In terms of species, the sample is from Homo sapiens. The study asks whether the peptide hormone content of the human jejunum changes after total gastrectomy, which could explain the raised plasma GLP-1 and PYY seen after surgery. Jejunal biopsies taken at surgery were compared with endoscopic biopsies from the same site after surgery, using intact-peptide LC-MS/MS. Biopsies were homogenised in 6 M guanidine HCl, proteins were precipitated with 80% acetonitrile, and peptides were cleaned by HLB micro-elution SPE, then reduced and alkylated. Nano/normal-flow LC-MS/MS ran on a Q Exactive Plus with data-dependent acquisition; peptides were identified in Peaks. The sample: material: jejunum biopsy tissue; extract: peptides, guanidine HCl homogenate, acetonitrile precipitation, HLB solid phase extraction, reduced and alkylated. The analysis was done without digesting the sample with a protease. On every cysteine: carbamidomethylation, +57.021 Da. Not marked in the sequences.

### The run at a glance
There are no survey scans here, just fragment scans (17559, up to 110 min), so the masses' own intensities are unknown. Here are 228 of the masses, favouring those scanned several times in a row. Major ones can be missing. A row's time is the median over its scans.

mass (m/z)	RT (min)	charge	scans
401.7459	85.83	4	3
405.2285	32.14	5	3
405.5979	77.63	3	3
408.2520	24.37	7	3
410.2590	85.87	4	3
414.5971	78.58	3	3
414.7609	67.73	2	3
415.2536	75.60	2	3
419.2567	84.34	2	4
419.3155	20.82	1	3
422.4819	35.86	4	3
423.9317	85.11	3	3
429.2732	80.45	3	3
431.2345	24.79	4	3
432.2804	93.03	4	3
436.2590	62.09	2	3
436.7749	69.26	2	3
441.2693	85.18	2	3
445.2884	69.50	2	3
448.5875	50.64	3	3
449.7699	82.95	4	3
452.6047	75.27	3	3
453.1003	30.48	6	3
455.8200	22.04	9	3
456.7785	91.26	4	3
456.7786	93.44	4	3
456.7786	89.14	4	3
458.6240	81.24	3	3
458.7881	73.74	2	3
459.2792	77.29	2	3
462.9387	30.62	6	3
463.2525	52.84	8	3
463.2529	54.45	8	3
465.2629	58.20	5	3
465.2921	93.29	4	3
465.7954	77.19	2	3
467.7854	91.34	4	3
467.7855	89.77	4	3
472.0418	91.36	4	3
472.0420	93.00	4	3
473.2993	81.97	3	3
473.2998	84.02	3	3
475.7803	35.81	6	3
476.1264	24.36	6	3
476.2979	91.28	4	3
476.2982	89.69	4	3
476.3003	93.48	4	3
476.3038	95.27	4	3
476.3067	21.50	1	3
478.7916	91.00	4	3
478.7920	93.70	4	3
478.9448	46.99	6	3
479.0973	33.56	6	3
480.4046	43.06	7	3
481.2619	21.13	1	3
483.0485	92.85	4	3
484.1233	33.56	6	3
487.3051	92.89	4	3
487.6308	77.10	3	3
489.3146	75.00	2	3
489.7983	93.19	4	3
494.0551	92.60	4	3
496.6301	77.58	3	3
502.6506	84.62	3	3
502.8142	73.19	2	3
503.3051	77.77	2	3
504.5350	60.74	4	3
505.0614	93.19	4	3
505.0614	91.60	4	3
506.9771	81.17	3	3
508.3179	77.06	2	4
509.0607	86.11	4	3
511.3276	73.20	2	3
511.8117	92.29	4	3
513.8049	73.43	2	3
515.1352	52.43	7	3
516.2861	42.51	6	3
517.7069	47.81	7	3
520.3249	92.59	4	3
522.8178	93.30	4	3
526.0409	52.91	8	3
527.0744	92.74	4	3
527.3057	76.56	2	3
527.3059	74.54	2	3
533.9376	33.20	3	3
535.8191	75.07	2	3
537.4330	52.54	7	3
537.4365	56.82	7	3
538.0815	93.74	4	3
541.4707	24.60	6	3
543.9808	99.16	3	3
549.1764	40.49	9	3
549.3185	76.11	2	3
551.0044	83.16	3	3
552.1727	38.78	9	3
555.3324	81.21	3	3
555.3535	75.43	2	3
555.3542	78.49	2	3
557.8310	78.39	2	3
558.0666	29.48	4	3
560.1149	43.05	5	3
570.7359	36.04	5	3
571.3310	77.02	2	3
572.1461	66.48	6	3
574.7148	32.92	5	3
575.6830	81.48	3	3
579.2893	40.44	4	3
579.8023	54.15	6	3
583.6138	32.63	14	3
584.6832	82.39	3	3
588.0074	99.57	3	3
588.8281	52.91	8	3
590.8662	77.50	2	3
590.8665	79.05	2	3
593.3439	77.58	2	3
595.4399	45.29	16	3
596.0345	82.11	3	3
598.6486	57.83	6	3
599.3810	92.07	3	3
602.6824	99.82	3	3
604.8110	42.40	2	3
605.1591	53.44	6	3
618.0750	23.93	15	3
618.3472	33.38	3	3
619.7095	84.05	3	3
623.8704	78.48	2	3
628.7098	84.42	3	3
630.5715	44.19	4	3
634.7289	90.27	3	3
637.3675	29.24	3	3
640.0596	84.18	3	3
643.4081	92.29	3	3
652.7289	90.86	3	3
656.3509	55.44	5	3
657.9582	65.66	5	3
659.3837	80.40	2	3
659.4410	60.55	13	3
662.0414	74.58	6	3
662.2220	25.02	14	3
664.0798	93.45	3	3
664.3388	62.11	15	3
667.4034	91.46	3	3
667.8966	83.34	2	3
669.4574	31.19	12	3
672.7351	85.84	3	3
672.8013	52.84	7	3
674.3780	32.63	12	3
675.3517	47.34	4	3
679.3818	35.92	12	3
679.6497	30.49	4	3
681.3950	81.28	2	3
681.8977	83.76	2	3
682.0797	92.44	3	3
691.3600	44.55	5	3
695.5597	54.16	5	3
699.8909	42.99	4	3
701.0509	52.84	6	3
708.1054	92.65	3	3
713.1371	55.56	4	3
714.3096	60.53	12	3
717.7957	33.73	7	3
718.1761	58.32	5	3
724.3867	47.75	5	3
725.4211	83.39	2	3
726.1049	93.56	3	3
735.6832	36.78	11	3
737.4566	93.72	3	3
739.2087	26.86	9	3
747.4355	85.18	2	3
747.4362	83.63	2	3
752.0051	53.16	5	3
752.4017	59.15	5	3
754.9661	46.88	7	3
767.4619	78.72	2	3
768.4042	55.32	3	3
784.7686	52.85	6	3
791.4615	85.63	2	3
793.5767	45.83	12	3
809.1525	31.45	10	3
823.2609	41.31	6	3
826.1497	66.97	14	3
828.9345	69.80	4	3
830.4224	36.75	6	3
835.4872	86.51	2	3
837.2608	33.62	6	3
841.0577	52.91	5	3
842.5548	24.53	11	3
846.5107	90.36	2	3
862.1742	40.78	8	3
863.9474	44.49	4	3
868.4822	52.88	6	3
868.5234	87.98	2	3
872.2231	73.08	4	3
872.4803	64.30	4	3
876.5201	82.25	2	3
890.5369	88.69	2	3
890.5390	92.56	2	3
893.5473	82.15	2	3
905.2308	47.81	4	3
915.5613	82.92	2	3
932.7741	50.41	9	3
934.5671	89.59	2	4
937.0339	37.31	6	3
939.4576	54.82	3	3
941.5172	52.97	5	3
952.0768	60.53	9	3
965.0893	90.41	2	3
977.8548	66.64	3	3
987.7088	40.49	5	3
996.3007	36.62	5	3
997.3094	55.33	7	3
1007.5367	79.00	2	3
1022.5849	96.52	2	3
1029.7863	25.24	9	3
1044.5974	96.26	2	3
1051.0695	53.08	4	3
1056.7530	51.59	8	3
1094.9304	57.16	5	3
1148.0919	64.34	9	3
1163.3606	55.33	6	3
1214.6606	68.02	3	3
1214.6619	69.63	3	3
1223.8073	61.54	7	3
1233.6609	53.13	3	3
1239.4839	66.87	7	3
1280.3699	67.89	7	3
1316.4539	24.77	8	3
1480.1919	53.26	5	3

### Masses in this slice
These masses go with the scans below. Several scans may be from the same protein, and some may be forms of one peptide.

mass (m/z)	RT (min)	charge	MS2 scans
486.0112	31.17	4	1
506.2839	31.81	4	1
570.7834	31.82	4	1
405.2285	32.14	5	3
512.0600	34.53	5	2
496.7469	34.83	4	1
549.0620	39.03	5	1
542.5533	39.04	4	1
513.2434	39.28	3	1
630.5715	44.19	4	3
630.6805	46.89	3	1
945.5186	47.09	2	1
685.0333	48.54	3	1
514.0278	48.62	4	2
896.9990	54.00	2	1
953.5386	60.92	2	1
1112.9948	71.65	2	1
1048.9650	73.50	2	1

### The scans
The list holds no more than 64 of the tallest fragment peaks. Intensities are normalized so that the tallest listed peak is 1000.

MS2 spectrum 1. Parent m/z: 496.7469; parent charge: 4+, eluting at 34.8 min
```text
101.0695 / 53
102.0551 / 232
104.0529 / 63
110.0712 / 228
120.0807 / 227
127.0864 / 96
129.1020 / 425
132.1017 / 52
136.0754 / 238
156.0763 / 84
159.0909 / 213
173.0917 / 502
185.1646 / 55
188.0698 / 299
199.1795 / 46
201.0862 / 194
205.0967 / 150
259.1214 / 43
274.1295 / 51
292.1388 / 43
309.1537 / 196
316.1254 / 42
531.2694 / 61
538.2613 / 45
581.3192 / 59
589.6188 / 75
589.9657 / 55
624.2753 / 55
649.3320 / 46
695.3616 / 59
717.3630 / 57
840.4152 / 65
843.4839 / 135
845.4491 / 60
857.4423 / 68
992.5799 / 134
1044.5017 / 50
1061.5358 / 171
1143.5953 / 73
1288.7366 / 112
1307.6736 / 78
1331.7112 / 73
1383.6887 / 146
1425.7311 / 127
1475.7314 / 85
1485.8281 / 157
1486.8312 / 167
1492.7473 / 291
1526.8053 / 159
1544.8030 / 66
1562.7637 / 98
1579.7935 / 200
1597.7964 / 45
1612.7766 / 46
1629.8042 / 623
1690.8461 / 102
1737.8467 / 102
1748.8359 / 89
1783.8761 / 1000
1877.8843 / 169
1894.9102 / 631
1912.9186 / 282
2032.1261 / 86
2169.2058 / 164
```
Peaks accounted for:
205.0967: y(1) +W
717.3630: y(5)
1061.5358: y(8) +SEK
531.2694: y(8)++
1307.6736: y(10) +FV
1492.7473: y(12) +GQ
1629.8042: y(13) +H
1783.8761: y(15) +GP
1912.9186: y(16) +E
201.0862: b(2) +AE
316.1254: y(2)-NH3
1044.5017: y(8)-NH3
1475.7314: y(12)-NH3
1612.7766: y(13)-NH3
1894.9102: y(16)-H2O
173.0917: a(2)
292.1388: GPH internal
101.0695: Q immonium
102.0551: E immonium
110.0712: H immonium
120.0807: F immonium
159.0909: W immonium
Proposed peptide: AEGPHGQFVSEKRVEQW (prob. 0.99)

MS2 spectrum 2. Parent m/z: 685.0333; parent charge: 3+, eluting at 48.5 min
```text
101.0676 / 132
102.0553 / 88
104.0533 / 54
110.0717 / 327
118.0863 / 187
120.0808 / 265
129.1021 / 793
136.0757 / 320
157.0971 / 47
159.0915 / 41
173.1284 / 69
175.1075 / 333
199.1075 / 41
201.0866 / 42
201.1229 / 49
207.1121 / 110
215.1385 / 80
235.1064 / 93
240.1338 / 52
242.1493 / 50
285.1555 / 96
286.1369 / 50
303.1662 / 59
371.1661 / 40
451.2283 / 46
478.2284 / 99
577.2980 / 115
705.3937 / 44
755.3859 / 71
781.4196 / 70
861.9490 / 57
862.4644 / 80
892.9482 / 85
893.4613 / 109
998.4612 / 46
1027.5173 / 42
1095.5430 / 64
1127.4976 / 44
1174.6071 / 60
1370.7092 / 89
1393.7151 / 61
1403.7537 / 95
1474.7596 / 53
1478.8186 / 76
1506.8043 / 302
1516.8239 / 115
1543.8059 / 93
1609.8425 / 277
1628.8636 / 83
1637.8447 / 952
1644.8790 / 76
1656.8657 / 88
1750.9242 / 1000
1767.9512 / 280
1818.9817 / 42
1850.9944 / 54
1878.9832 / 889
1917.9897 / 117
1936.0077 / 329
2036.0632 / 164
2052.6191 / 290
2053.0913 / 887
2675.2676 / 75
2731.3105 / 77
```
Peaks accounted for:
118.0863: y(1) +V
175.1075: y(2) +G
303.1662: y(3) +Q
1818.9817: y(17)
235.1064: b(2) +YA
478.2284: b(4) +KD
577.2980: b(5) +V
705.3937: b(6) +K
1095.5430: b(10)
1393.7151: b(13) +ARA
1506.8043: b(14) +L
1637.8447: b(15) +M
1750.9242: b(16) +L
1878.9832: b(17) +Q
1936.0077: b(18) +G
157.0971: y(2)-H2O
285.1555: y(3)-H2O
286.1369: y(3)-NH3
1917.9897: b(18)-H2O
207.1121: a(2)
1478.8186: a(14)
1609.8425: a(15)
1850.9944: a(17)
2053.0913: p
242.1493: LQ internal
104.0533: M immonium
120.0808: F immonium
136.0757: Y immonium
Proposed peptide: YAKDVKFGADARALMLQGV (prob. 0.99)

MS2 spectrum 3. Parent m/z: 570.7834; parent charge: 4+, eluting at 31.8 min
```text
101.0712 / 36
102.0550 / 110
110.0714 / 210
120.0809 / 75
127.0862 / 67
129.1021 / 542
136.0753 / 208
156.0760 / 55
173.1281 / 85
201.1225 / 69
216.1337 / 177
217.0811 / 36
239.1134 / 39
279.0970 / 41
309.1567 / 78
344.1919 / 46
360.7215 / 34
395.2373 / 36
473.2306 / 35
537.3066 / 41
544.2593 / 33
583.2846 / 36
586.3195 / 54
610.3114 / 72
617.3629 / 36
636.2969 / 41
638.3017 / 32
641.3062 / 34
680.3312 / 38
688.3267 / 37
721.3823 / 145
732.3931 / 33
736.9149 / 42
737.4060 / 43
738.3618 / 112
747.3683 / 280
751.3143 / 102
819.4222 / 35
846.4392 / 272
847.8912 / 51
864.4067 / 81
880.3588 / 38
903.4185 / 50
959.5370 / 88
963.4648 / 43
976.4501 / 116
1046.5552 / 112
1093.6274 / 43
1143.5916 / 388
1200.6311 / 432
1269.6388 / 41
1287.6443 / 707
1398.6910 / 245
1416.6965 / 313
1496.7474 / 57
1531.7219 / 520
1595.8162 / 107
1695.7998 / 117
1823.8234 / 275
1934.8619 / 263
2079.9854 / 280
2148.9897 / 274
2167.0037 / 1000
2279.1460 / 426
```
Peaks accounted for:
610.3114: y(4)
747.3683: y(5) +H
846.4392: y(6) +V
959.5370: y(7) +I
1046.5552: y(8) +S
1143.5916: y(9) +P
1200.6311: y(10) +G
1287.6443: y(11) +S
1416.6965: y(12) +E
1531.7219: y(13) +D
847.8912: y(14)++ +Y
1823.8234: y(15) +E
976.4501: y(16)++ +Q
2079.9854: y(17) +K
2167.0037: y(18) +S
201.1225: b(2) +IS
586.3195: b(5) +KQE
864.4067: b(7) +YD
1269.6388: y(11)-H2O
1398.6910: y(12)-H2O
903.4185: y(15)-H2O++
1934.8619: y(16)-NH3
2148.9897: y(18)-H2O
173.1281: a(2)
216.1337: SK internal
217.0811: ES internal
279.0970: YD internal
344.1919: SKQ internal
473.2306: SKQE internal
101.0712: Q immonium
102.0550: E immonium
110.0714: H immonium
120.0809: F immonium
136.0753: Y immonium
Proposed peptide: ISKQEYDESGPSIVHRKCF (prob. 0.99)

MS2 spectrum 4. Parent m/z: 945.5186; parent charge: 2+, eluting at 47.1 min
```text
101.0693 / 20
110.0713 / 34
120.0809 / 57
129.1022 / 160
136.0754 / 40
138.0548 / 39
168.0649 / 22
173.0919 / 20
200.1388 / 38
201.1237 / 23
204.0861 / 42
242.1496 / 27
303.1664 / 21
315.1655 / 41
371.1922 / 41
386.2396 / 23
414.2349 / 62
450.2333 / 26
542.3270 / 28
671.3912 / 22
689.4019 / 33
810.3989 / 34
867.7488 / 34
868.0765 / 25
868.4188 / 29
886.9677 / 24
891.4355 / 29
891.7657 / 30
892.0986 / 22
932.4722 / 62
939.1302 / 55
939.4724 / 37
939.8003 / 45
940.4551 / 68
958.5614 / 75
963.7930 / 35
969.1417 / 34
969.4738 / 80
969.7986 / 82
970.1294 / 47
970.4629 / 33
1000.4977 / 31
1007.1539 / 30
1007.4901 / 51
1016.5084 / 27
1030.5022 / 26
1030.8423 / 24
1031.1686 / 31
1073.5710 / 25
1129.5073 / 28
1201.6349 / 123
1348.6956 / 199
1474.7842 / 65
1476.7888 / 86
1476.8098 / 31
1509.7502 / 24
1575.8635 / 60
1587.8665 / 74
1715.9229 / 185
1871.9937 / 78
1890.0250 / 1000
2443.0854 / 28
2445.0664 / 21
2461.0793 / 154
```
Compared with scan 2, this peptide measures about 163.06 Da lighter. The peaks in common include scan 2's y(3). Shifted by that mass: that scan's b(4) to 315.1655 (b(3) here), b(5) to 414.2349 (b(4) here), b(6) to 542.3270 (b(5) here), b(10) to 932.4722 (b(9) here), b(15) to 1474.7842 (b(14) here).
Peaks accounted for:
303.1664: y(3) +QGV
958.5614: y(9)
1073.5710: y(10) +D
1201.6349: y(12) +GA
1348.6956: y(13) +F
1476.7888: y(14) +K
1575.8635: y(15) +V
200.1388: b(2) +AK
315.1655: b(3) +D
414.2349: b(4) +V
542.3270: b(5) +K
689.4019: b(6) +F
932.4722: b(9) +GAD
1474.7842: b(14)
1587.8665: b(15) +L
1715.9229: b(16) +Q
886.9677: b(17)++ +G
671.3912: b(6)-H2O
386.2396: a(4)
1890.0250: p
101.0693: Q immonium
120.0809: F immonium
Proposed peptide: AKDVKFGADARALMLQGV (prob. 0.99)

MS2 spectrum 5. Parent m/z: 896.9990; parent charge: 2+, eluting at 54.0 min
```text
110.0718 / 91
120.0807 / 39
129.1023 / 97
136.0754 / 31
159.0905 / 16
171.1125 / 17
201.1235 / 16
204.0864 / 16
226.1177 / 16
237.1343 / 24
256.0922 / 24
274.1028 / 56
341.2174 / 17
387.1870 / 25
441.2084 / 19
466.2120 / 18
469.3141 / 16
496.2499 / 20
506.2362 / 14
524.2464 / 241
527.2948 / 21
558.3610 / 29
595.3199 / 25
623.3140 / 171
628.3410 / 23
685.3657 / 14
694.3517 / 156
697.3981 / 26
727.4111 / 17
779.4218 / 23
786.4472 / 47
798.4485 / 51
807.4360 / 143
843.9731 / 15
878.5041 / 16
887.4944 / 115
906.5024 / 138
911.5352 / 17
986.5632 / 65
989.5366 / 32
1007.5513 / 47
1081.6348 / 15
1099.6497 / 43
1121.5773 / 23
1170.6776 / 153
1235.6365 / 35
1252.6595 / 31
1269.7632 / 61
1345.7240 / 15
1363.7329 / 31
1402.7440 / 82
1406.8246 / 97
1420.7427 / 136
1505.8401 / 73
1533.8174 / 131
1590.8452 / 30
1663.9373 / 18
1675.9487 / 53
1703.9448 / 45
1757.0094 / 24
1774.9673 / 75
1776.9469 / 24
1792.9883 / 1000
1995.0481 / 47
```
Peaks accounted for:
558.3610: y(6)
786.4472: y(9) +GGN
887.4944: y(10) +T
986.5632: y(11) +V
1099.6497: y(12) +L
1170.6776: y(13) +A
1269.7632: y(14) +V
1663.9373: y(18)
274.1028: b(3) +(ac)-SSG
387.1870: b(4) +I
524.2464: b(5) +H
623.3140: b(6) +V
694.3517: b(7) +A
807.4360: b(8) +L
906.5024: b(9) +V
1007.5513: b(10) +T
1235.6365: b(13) +GGN
1363.7329: b(14) +K
1420.7427: b(15) +G
1590.8452: b(17) +IG
1703.9448: b(18) +L
1081.6348: y(12)-H2O
256.0922: b(3)-H2O
506.2362: b(5)-H2O
989.5366: b(10)-H2O
1345.7240: b(14)-H2O
1402.7440: b(15)-H2O
496.2499: a(5)
595.3199: a(6)
878.5041: a(9)
1675.9487: a(18)
1792.9883: p
171.1125: GI internal
201.1235: VT internal
237.1343: HV internal
341.2174: GIGL internal
110.0718: H immonium
Proposed peptide: (ac)-SSGIHVALVTGGNKGIGLA (prob. 0.99)

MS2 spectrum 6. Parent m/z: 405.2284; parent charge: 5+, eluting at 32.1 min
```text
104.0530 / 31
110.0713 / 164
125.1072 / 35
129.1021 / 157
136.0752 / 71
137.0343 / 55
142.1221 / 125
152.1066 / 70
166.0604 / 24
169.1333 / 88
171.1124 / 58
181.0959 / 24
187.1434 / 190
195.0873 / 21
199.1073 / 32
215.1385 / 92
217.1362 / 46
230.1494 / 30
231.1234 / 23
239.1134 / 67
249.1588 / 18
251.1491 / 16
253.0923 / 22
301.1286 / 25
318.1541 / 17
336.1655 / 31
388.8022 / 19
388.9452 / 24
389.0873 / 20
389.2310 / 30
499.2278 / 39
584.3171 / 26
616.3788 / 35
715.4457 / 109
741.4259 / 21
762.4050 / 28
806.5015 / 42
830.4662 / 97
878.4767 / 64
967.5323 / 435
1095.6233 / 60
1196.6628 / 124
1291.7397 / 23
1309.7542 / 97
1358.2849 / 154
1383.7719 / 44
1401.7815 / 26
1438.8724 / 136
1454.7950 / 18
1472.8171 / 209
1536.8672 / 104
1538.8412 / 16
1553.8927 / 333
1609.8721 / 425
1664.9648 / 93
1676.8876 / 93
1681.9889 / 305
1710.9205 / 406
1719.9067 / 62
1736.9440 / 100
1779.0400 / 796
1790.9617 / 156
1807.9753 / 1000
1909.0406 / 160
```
Peaks accounted for:
616.3788: y(5)
715.4457: y(6) +V
830.4662: y(7) +D
967.5323: y(8) +H
1095.6233: y(9) +K
1196.6628: y(10) +T
1309.7542: y(11) +L
1472.8171: y(12) +Y
1609.8721: y(13) +H
1710.9205: y(14) +T
1807.9753: y(15) +P
1909.0406: y(16) +T
215.1385: b(2) +LT
1291.7397: y(11)-H2O
1454.7950: y(12)-H2O
1790.9617: y(15)-NH3
187.1434: a(2)
171.1124: TP-CO internal
181.0959: TP-H2O internal
199.1073: TP internal
230.1494: TK internal
239.1134: TH internal
253.0923: HD internal
301.1286: HY internal
318.1541: PTH-H2O internal
336.1655: PTH internal
499.2278: PTHY internal
110.0713: H immonium
136.0752: Y immonium
Proposed peptide: LTPTHYLTKHDVERLKA (prob. 0.99)

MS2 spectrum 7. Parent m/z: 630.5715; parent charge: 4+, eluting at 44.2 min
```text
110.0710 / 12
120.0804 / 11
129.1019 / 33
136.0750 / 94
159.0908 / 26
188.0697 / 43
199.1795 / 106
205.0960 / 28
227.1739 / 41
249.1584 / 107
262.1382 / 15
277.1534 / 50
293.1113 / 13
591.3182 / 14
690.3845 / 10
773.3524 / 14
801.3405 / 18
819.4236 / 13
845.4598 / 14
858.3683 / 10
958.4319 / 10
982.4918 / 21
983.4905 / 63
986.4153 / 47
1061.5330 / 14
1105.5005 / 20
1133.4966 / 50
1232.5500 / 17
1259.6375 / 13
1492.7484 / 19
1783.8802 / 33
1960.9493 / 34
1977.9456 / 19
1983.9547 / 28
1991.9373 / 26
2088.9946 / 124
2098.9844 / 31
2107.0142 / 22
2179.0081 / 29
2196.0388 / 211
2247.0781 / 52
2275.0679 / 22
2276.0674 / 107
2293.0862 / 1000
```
Relative to scan 1, this peptide measures about 535.30 Da heavier. Recurring here: scan 1's y(1), y(8), y(12) and y(15).
Peaks accounted for:
205.0960: y(1) +W
845.4598: y(6)
1061.5330: y(8) +SE
1492.7484: y(12)
1783.8802: y(15) +GPH
1983.9547: y(17) +AE
2098.9844: y(18) +D
2196.0388: y(19) +P
2293.0862: y(20) +P
227.1739: b(2) +LL
2179.0081: y(19)-NH3
2275.0679: y(20)-H2O
2276.0674: y(20)-NH3
199.1795: a(2)
110.0710: H immonium
120.0804: F immonium
159.0908: W immonium
Proposed peptide: LLPPDAEGPHGQFVSEKRVEQW (prob. 0.90)

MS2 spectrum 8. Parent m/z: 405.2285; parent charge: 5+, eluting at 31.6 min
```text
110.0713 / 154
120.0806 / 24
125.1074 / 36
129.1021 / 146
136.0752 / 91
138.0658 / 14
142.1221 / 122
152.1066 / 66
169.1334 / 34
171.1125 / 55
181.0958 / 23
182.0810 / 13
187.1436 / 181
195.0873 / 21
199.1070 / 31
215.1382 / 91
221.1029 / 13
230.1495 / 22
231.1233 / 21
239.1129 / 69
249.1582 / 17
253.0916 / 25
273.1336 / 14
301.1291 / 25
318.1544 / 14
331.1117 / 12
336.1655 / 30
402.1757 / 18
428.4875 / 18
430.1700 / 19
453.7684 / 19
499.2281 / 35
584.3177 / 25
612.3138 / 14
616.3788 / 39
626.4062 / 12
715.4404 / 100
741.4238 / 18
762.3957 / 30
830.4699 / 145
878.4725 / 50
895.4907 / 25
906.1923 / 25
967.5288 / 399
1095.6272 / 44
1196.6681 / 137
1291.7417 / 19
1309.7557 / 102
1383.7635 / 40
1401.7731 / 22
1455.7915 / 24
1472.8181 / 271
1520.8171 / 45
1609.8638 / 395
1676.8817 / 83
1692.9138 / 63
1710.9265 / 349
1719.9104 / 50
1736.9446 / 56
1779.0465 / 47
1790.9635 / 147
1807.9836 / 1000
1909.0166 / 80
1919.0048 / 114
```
Same precursor as scan 6. Shared peaks include that scan's y(9), y(10), y(11), y(12), y(13), y(14), y(15) and y(16).
Peaks accounted for:
616.3788: y(5)
715.4404: y(6) +V
830.4699: y(7) +D
967.5288: y(8) +H
1095.6272: y(9) +K
1196.6681: y(10) +T
1309.7557: y(11) +L
1472.8181: y(12) +Y
1609.8638: y(13) +H
1710.9265: y(14) +T
1807.9836: y(15) +P
1909.0166: y(16) +T
215.1382: b(2) +LT
1291.7417: y(11)-H2O
1455.7915: y(12)-NH3
1692.9138: y(14)-H2O
1790.9635: y(15)-NH3
895.4907: y(15)-H2O++
187.1436: a(2)
171.1125: TP-CO internal
181.0958: TP-H2O internal
199.1070: TP internal
221.1029: TH-H2O internal
230.1495: TK internal
239.1129: TH internal
253.0916: HD internal
273.1336: HY-CO internal
301.1291: HY internal
318.1544: PTH-H2O internal
336.1655: PTH internal
402.1757: THY internal
499.2281: PTHY internal
612.3138: PTHYL internal
110.0713: H immonium
136.0752: Y immonium
Proposed peptide: LTPTHYLTKHDVERLKA (prob. 0.99)

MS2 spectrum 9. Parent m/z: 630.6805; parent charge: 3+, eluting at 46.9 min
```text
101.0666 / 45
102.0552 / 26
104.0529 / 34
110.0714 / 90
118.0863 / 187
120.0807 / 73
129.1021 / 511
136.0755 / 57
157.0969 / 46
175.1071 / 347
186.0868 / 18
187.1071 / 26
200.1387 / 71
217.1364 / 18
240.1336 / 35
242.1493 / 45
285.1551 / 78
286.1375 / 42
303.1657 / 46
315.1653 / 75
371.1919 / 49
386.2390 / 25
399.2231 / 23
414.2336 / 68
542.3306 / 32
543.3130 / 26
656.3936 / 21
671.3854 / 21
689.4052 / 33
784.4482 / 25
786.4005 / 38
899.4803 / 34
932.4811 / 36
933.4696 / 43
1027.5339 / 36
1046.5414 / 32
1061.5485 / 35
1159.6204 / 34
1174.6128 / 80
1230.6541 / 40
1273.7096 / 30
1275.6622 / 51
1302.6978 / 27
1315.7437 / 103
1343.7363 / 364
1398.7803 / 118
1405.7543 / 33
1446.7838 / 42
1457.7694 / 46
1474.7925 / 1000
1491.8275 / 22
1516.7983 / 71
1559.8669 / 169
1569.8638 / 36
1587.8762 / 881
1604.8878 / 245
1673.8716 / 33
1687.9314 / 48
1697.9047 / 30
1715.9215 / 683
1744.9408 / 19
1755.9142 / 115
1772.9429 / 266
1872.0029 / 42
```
Same neutral mass as scan 4, at another charge and at about the same time. Shared peaks include that scan's b(3), b(4), b(5), b(9), b(14), b(15), b(16) and y(3).
Peaks accounted for:
118.0863: y(1) +V
175.1071: y(2) +G
303.1657: y(3) +Q
200.1387: b(2) +AK
315.1653: b(3) +D
414.2336: b(4) +V
542.3306: b(5) +K
932.4811: b(9)
1159.6204: b(11) +AR
1230.6541: b(12) +A
1343.7363: b(13) +L
1474.7925: b(14) +M
1587.8762: b(15) +L
1715.9215: b(16) +Q
1772.9429: b(17) +G
157.0969: y(2)-H2O
285.1551: y(3)-H2O
286.1375: y(3)-NH3
399.2231: y(4)-NH3
1673.8716: y(16)-NH3
671.3854: b(6)-H2O
1569.8638: b(15)-H2O
1697.9047: b(16)-H2O
1755.9142: b(17)-NH3
386.2390: a(4)
1315.7437: a(13)
1446.7838: a(14)
1559.8669: a(15)
1687.9314: a(16)
1744.9408: a(17)
186.0868: QG internal
242.1493: LQ internal
104.0529: M immonium
120.0807: F immonium
Proposed peptide: AKDVKFGADARALMLQGV (prob. 0.99)

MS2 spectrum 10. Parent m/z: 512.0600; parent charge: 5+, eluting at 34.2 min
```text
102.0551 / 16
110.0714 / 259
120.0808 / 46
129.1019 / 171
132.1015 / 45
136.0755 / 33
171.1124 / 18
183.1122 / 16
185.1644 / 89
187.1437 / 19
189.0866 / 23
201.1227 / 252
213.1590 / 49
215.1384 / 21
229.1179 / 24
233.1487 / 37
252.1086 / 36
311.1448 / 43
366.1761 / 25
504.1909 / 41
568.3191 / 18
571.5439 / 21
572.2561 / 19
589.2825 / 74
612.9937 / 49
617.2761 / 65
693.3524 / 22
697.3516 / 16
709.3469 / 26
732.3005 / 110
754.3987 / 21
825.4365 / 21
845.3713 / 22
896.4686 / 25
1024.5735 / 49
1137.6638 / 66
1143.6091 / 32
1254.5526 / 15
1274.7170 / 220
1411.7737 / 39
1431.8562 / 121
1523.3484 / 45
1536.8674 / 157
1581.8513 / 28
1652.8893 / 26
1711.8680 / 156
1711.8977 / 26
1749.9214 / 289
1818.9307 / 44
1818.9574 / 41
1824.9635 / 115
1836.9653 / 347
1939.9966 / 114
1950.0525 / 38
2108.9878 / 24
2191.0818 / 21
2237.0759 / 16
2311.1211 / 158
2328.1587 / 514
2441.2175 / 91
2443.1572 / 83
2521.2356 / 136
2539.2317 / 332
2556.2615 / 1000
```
Peaks accounted for:
132.1015: y(1) +I
233.1487: y(2) +T
1024.5735: y(9)
1137.6638: y(10) +L
1274.7170: y(11) +H
1411.7737: y(12) +H
1711.8977: y(15) +GEN
1824.9635: y(16) +L
1939.9966: y(17) +D
2191.0818: y(19) +NH
2328.1587: y(20) +H
2441.2175: y(21) +L
229.1179: b(2) +DL
366.1761: b(3) +H
617.2761: b(5) +NH
732.3005: b(6) +D
2108.9878: b(18)
2237.0759: b(19) +K
215.1384: y(2)-H2O
754.3987: y(13)-H2O++
2311.1211: y(20)-NH3
201.1227: a(2)
589.2825: a(5)
2556.2615: p
504.1909: HNHD internal
102.0551: E immonium
110.0714: H immonium
120.0808: F immonium
Proposed peptide: DLHNHDLGENHHLRVSFSKSTI (prob. 0.99)

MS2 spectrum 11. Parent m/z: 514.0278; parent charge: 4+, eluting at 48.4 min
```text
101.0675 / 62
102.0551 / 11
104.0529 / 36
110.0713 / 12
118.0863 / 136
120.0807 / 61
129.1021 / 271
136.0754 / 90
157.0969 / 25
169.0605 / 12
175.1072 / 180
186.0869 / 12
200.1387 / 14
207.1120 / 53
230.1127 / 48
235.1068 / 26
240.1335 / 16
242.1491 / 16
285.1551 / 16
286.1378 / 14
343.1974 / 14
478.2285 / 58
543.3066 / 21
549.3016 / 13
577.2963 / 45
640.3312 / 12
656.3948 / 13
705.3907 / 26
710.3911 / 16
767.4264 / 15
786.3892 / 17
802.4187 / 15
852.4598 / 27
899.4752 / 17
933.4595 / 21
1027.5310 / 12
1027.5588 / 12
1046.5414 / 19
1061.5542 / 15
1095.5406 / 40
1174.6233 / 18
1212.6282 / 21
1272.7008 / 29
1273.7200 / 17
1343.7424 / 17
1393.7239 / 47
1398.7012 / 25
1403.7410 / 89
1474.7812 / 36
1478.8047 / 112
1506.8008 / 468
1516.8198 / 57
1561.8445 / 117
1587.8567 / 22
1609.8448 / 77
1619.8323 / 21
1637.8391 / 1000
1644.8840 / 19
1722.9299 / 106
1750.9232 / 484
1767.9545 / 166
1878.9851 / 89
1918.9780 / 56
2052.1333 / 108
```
The same neutral mass as scan 2, at another charge and at about the same time. Recurring here: that scan's b(10), b(13), b(14), b(15), b(16), b(17), y(1) and y(2).
Peaks accounted for:
118.0863: y(1) +V
175.1072: y(2) +G
235.1068: b(2) +YA
478.2285: b(4) +KD
577.2963: b(5) +V
705.3907: b(6) +K
852.4598: b(7) +F
1095.5406: b(10) +GAD
1393.7239: b(13) +ARA
1506.8008: b(14) +L
1637.8391: b(15) +M
1750.9232: b(16) +L
1878.9851: b(17) +Q
157.0969: y(2)-H2O
285.1551: y(3)-H2O
286.1378: y(3)-NH3
1619.8323: b(15)-H2O
1918.9780: b(18)-NH3
207.1120: a(2)
549.3016: a(5)
1478.8047: a(14)
1609.8448: a(15)
1722.9299: a(16)
186.0869: QG internal
200.1387: AK internal
242.1491: LQ internal
343.1974: KDV internal
104.0529: M immonium
120.0807: F immonium
136.0754: Y immonium
Proposed peptide: YAKDVKFGADARALMLQGV (prob. 0.99)

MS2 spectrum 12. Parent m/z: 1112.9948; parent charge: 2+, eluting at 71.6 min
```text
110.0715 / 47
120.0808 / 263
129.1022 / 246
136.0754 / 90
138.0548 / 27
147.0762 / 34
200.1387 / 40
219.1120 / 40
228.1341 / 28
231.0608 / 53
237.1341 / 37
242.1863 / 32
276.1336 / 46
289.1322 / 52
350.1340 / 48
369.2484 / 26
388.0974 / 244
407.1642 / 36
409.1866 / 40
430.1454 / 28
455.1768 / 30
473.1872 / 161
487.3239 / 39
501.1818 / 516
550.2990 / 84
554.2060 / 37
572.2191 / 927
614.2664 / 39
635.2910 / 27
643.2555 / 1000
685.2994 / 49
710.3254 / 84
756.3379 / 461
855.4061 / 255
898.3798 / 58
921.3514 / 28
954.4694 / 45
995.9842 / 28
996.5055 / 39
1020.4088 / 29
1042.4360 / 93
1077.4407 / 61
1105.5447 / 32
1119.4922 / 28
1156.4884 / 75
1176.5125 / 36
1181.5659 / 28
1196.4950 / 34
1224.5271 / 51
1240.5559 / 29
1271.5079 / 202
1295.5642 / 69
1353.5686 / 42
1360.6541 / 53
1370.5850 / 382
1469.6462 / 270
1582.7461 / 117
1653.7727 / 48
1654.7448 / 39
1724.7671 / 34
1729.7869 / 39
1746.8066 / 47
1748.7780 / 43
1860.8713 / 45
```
Peaks accounted for:
147.0762: y(2) +AG
550.2990: y(6)
710.3254: y(7) +C
898.3798: y(9) +GM
1042.4360: y(11) +GS
1156.4884: y(12) +N
1271.5079: y(13) +D
1370.5850: y(14) +V
1469.6462: y(15) +V
1582.7461: y(16) +L
1653.7727: y(17) +A
388.0974: b(3) +(ac)-DDD
501.1818: b(4) +I
572.2191: b(5) +A
643.2555: b(6) +A
756.3379: b(7) +L
855.4061: b(8) +V
954.4694: b(9) +V
1240.5559: b(12) +DNG
276.1336: y(3)-H2O
1353.5686: y(14)-NH3
554.2060: b(5)-H2O
473.1872: a(4)
200.1387: KA internal
219.1120: FA internal
231.0608: DD internal
289.1322: CK internal
369.2484: IAAL internal
120.0808: F immonium
Proposed peptide: (ac)-DDDIAALVVDNGSGMCKAGFAG (prob. 0.99)

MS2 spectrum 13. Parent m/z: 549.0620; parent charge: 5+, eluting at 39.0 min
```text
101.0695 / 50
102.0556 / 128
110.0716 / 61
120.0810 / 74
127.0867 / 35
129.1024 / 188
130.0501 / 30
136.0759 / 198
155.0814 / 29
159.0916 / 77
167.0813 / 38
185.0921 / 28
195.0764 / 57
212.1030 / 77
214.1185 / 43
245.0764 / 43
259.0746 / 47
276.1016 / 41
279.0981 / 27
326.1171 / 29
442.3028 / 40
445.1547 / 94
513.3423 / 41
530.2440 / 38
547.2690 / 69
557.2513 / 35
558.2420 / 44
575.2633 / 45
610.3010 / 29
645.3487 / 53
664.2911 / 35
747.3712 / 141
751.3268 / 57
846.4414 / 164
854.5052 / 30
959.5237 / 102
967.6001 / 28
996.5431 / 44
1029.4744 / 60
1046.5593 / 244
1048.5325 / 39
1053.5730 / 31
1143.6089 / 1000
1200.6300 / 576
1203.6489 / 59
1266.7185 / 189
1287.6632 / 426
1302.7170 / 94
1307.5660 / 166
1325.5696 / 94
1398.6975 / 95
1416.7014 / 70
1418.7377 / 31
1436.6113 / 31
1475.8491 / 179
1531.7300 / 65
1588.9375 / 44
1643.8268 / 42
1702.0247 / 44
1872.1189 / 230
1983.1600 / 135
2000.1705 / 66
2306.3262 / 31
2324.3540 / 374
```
Against scan 3, this peptide measures about 461.17 Da heavier. Shared peaks include scan 3's y(6), y(7), y(8), y(9), y(10), y(11), y(12) and y(13). Moved by the same mass: that scan's b(7) to 1325.5696 (b(10) here).
Peaks accounted for:
326.1171: y(2) +CF
747.3712: y(5) +HRK
846.4414: y(6) +V
959.5237: y(7) +I
1046.5593: y(8) +S
1143.6089: y(9) +P
1200.6300: y(10) +G
1287.6632: y(11) +S
1416.7014: y(12) +E
1531.7300: y(13) +D
276.1016: b(2) +QM(ox)
575.2633: b(4) +WI
1325.5696: b(10)
1398.6975: y(12)-H2O
212.1030: b(2)-CH4SO
259.0746: b(2)-NH3
445.1547: b(3)-NH3
557.2513: b(4)-H2O
558.2420: b(4)-NH3
1029.4744: b(8)-H2O
1307.5660: b(10)-H2O
1436.6113: b(11)-H2O
101.0695: a(1)
547.2690: a(4)
127.0867: GP-CO internal
155.0814: GP internal
167.0813: PS-H2O internal
185.0921: PS internal
245.0764: DE internal
279.0981: YD internal
102.0556: E immonium
110.0716: H immonium
120.0810: F immonium
136.0759: Y immonium
159.0916: W immonium
Proposed peptide: QM(ox)WISKQEYDESGPSIVHRKCF (prob. 0.99)

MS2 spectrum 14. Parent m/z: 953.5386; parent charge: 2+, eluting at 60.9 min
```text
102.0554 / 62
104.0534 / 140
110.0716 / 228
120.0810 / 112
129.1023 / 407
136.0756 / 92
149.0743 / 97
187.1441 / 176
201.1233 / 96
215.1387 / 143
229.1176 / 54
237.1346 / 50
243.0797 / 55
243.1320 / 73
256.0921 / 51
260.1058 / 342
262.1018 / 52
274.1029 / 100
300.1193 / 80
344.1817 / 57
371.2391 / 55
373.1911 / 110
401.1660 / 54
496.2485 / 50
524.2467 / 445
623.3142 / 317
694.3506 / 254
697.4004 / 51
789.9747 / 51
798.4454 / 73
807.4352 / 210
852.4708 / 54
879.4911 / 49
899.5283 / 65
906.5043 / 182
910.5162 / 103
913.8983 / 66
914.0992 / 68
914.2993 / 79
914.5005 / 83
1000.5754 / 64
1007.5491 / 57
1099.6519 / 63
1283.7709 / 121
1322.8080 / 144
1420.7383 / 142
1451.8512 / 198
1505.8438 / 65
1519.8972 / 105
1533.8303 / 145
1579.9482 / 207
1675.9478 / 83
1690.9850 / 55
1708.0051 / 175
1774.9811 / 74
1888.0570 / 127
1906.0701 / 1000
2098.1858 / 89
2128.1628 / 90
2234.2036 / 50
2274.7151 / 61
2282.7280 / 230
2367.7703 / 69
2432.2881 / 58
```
Relative to scan 5, this peptide measures about 113.08 Da heavier. Shared peaks include scan 5's b(3), b(5), b(6), b(7), b(8), b(9), b(10) and b(15). Shifted by that mass: that scan's y(9) to 899.5283 (y(10) here), y(10) to 1000.5754 (y(11) here), y(11) to 1099.6519 (y(12) here), y(13) to 1283.7709 (y(14) here).
Peaks accounted for:
899.5283: y(10)
1000.5754: y(11) +T
1099.6519: y(12) +V
1283.7709: y(14) +AL
1519.8972: y(16) +HV
274.1029: b(3) +(ac)-SSG
524.2467: b(5) +IH
623.3142: b(6) +V
694.3506: b(7) +A
807.4352: b(8) +L
906.5043: b(9) +V
1007.5491: b(10) +T
1420.7383: b(15)
1533.8303: b(16) +I
852.4708: b(18)++ +GL
1774.9811: b(19) +A
256.0921: b(3)-H2O
102.0554: a(1)
496.2485: a(5)
1505.8438: a(16)
1906.0701: p
110.0716: H immonium
Proposed peptide: (ac)-SSGIHVALVTGGNKGIGLAI (prob. 0.99)

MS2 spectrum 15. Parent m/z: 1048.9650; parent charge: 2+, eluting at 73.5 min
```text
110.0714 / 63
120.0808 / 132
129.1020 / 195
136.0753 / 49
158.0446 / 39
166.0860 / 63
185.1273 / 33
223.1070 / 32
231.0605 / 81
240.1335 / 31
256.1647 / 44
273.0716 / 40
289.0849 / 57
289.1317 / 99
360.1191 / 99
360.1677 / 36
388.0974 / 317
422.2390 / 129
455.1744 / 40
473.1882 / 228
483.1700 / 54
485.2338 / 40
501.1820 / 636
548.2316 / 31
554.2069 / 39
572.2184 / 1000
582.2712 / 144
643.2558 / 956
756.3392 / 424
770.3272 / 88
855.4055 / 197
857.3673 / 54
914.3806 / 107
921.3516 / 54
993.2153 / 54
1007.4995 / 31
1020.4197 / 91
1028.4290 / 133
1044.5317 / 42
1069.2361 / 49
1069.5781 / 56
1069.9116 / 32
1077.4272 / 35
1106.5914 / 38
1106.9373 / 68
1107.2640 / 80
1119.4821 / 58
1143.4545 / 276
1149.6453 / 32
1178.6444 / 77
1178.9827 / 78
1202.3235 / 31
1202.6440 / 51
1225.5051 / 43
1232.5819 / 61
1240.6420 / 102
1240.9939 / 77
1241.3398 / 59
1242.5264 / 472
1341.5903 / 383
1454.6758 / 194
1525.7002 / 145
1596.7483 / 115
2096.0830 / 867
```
Against scan 12, this peptide measures about 128.06 Da lighter. Shared peaks include that scan's b(3), b(4), b(5), b(6), b(7) and b(8). Shifted by that mass: scan 12's y(6) to 422.2390 (y(4) here), y(7) to 582.2712 (y(5) here), y(9) to 770.3272 (y(7) here), y(11) to 914.3806 (y(9) here), y(12) to 1028.4290 (y(10) here).
Peaks accounted for:
166.0860: y(1) +F
223.1070: y(2) +G
422.2390: y(4) +KA
582.2712: y(5) +C
770.3272: y(7) +GM
857.3673: y(8) +S
914.3806: y(9) +G
1028.4290: y(10) +N
1143.4545: y(11) +D
1242.5264: y(12) +V
1341.5903: y(13) +V
1454.6758: y(14) +L
1525.7002: y(15) +A
1596.7483: y(16) +A
158.0446: b(1) +(ac)-D
273.0716: b(2) +D
388.0974: b(3) +D
501.1820: b(4) +I
572.2184: b(5) +A
643.2558: b(6) +A
756.3392: b(7) +L
855.4055: b(8) +V
1225.5051: y(12)-NH3
483.1700: b(4)-H2O
554.2069: b(5)-H2O
473.1882: a(4)
185.1273: IA internal
231.0605: DD internal
256.1647: IAA internal
289.1317: CK internal
360.1677: CKA internal
120.0808: F immonium
Proposed peptide: (ac)-DDDIAALVVDNGSGMCKAGF (prob. 0.99)

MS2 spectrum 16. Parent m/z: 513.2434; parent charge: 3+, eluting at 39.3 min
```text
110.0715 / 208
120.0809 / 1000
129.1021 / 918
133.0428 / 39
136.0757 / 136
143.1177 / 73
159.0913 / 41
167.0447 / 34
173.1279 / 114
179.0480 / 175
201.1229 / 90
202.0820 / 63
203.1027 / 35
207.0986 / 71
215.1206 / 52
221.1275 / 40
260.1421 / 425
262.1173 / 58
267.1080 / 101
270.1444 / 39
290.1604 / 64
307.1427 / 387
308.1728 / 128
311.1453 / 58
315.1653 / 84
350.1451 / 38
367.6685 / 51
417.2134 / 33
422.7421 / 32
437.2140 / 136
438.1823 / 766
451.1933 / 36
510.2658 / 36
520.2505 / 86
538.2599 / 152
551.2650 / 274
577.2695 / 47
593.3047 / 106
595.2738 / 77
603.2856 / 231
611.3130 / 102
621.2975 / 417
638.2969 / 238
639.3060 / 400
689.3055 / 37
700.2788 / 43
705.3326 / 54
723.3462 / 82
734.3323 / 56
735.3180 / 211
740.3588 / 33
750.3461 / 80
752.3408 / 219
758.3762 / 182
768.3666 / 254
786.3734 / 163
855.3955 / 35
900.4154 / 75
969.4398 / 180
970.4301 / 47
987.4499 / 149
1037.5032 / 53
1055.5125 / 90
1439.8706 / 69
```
Peaks accounted for:
179.0480: y(1) +C
307.1427: y(2) +K
438.1823: y(3) +M
551.2650: y(4) +I
638.2969: y(5) +S
752.3408: y(6) +N
308.1728: b(3) +GIH
437.2140: b(4) +E
538.2599: b(5) +T
639.3060: b(6) +T
786.3734: b(7) +F
900.4154: b(8) +N
987.4499: b(9) +S
734.3323: y(6)-H2O
735.3180: y(6)-NH3
367.6685: y(6)-H2O++
290.1604: b(3)-H2O
520.2505: b(5)-H2O
621.2975: b(6)-H2O
768.3666: b(7)-H2O
969.4398: b(9)-H2O
970.4301: b(9)-NH3
143.1177: a(2)
510.2658: a(5)
611.3130: a(6)
758.3762: a(7)
173.1279: SI-CO internal
201.1229: SI internal
202.0820: NS internal
203.1027: TT internal
260.1421: MK internal
262.1173: FN internal
267.1080: HE internal
315.1653: NSI internal
110.0715: H immonium
120.0809: F immonium
133.0428: C(cam) immonium
Proposed peptide: GIHETTFNSIMKC (prob. 0.99)

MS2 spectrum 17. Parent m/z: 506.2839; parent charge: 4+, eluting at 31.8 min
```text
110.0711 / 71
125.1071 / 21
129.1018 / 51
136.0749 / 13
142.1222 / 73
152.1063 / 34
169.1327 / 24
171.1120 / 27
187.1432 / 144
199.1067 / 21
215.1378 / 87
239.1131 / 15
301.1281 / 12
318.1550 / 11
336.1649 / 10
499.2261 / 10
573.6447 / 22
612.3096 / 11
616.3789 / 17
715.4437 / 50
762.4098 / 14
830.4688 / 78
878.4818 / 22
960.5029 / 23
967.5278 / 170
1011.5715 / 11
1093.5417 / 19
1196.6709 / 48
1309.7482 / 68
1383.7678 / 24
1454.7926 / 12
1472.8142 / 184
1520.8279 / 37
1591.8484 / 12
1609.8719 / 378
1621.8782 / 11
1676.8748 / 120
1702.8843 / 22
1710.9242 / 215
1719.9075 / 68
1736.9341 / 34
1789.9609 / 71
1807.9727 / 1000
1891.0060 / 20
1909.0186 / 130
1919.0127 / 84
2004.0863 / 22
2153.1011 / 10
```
The same neutral mass as scan 8, in a different charge state and at about the same time. Shared peaks include that scan's y(8), y(10), y(11), y(12), y(13), y(14), y(15) and y(16).
Peaks accounted for:
616.3789: y(5)
715.4437: y(6) +V
830.4688: y(7) +D
967.5278: y(8) +H
1196.6709: y(10) +TK
1309.7482: y(11) +L
1472.8142: y(12) +Y
1609.8719: y(13) +H
1710.9242: y(14) +T
1807.9727: y(15) +P
1909.0186: y(16) +T
215.1378: b(2) +LT
1454.7926: y(12)-H2O
1591.8484: y(13)-H2O
1789.9609: y(15)-H2O
1891.0060: y(16)-H2O
187.1432: a(2)
171.1120: TP-CO internal
199.1067: TP internal
239.1131: TH internal
301.1281: HY internal
318.1550: PTH-H2O internal
336.1649: PTH internal
499.2261: PTHY internal
612.3096: PTHYL internal
110.0711: H immonium
136.0749: Y immonium
Proposed peptide: LTPTHYLTKHDVERLKA (prob. 0.99)

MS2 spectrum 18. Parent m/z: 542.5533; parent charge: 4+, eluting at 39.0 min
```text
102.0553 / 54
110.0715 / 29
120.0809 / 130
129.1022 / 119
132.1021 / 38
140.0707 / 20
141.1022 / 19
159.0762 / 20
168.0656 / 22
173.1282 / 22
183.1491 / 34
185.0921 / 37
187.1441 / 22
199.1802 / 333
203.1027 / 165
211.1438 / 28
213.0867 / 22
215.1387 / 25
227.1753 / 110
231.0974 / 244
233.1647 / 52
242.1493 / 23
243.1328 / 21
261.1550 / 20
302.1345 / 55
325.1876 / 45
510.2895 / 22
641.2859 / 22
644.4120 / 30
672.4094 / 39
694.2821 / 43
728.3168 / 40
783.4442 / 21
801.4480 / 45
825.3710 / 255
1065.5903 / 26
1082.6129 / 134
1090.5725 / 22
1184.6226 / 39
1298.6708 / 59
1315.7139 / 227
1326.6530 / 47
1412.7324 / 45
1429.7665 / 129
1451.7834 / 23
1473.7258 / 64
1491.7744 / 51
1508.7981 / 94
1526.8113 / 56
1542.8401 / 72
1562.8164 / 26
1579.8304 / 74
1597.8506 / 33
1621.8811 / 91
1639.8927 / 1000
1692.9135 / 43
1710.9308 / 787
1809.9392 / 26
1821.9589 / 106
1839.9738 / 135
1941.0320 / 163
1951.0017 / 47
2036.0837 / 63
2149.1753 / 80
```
Peaks accounted for:
132.1021: y(1) +I
1090.5725: y(9)
1315.7139: y(11) +PK
1429.7665: y(12) +N
1542.8401: y(13) +L
1639.8927: y(14) +P
1710.9308: y(15) +A
1839.9738: y(16) +E
1941.0320: y(17) +T
227.1753: b(2) +LL
2036.0837: b(18)
242.1493: y(2)-H2O
243.1328: y(2)-NH3
1412.7324: y(12)-NH3
1621.8811: y(14)-H2O
1692.9135: y(15)-H2O
1821.9589: y(16)-H2O
510.2895: b(5)-H2O
199.1802: a(2)
183.1491: PL-CO internal
187.1441: LT-CO internal
203.1027: TE-CO internal
211.1438: PL internal
213.0867: TE-H2O internal
215.1387: LT internal
231.0974: TE internal
302.1345: TEA internal
325.1876: PLN internal
102.0553: E immonium
Proposed peptide: LLTEAPLNPKANREKMTQI (prob. 0.99)

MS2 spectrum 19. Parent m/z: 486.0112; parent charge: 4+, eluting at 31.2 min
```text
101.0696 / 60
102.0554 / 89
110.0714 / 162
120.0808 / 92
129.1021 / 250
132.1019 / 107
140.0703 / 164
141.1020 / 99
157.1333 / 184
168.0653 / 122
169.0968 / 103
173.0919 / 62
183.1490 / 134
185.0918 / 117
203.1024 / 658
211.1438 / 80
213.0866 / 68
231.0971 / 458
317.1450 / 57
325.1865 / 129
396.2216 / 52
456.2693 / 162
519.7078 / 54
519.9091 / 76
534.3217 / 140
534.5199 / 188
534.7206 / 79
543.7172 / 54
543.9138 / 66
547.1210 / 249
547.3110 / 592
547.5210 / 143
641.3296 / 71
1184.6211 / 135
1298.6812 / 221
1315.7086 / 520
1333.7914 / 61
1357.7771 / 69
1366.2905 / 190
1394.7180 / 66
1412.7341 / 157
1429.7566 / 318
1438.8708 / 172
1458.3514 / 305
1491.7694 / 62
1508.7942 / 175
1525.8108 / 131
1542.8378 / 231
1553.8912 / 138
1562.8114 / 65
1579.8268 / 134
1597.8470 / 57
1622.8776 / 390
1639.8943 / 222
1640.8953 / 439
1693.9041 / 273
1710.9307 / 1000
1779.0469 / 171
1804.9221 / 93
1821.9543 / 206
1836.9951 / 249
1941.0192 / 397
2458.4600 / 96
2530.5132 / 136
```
Compared with scan 18, this peptide measures about 226.17 Da lighter. Recurring here: that scan's y(1), y(11), y(12), y(13), y(14) and y(15).
Peaks accounted for:
132.1019: y(1) +I
1315.7086: y(11)
1429.7566: y(12) +N
1542.8378: y(13) +L
1639.8943: y(14) +P
1710.9307: y(15) +A
231.0971: b(2) +TE
1298.6812: y(11)-NH3
1412.7341: y(12)-NH3
1525.8108: y(13)-NH3
1622.8776: y(14)-NH3
1693.9041: y(15)-NH3
1821.9543: y(16)-H2O
213.0866: b(2)-H2O
1562.8114: b(14)-H2O
203.1024: a(2)
1941.0192: p
141.1020: AP-CO internal
169.0968: AP internal
183.1490: PL-CO internal
211.1438: PL internal
325.1865: PLN internal
396.2216: APLN internal
101.0696: Q immonium
102.0554: E immonium
Proposed peptide: TEAPLNPKANREKMTQI (prob. 0.90)

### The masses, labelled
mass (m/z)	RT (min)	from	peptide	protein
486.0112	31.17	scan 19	TEAPLNPKANREKMTQI	ACTB (or a close relative)
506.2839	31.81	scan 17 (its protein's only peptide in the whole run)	LTPTHYLTKHDVERLKA	RPN2 (rests on one peptide)
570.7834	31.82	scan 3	ISKQEYDESGPSIVHRKCF	ACTB (or a close relative)
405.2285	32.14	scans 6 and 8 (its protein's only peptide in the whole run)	LTPTHYLTKHDVERLKA	RPN2 (rests on one peptide)
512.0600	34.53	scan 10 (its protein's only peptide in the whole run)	DLHNHDLGENHHLRVSFSKSTI	PTBP1 (rests on one peptide)
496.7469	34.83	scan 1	AEGPHGQFVSEKRVEQW	CBR1
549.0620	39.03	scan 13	QM(ox)WISKQEYDESGPSIVHRKCF	ACTB (or a close relative)
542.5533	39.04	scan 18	LLTEAPLNPKANREKMTQI	ACTB (or a close relative)
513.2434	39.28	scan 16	GIHETTFNSIMKC	ACTB (or a close relative)
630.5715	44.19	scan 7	LLPPDAEGPHGQFVSEKRVEQW	CBR1
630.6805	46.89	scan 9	AKDVKFGADARALMLQGV	HSPD1
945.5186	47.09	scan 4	AKDVKFGADARALMLQGV	HSPD1
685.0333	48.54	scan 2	YAKDVKFGADARALMLQGV	HSPD1
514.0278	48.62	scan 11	YAKDVKFGADARALMLQGV	HSPD1
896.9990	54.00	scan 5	(ac)-SSGIHVALVTGGNKGIGLA	CBR1
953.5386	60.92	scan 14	(ac)-SSGIHVALVTGGNKGIGLAI	CBR1
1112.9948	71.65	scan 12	(ac)-DDDIAALVVDNGSGMCKAGFAG	ACTB
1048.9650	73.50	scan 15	(ac)-DDDIAALVVDNGSGMCKAGF	ACTB

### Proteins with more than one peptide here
- Scans 1, 5, 7 and 14: 4 peptides of Carbonyl reductase [NADPH] 1 (CBR1, P16152). These scans cover residues 2-21 and 256-277 of its 277 residues.
- Scans 2, 4, 9 and 11: 2 peptides of 60 kDa heat shock protein, mitochondrial (HSPD1, P10809). These scans cover residues 26-44 of its 573 residues.
- Scans 3, 12, 13, 15, 16, 18 and 19: 7 peptides of Actin, cytoplasmic 1 (ACTB, P60709). These scans cover residues 2-23, 104-122, 273-285 and 354-375 of its 375 residues. 5 of the peptides could also come from a close relative.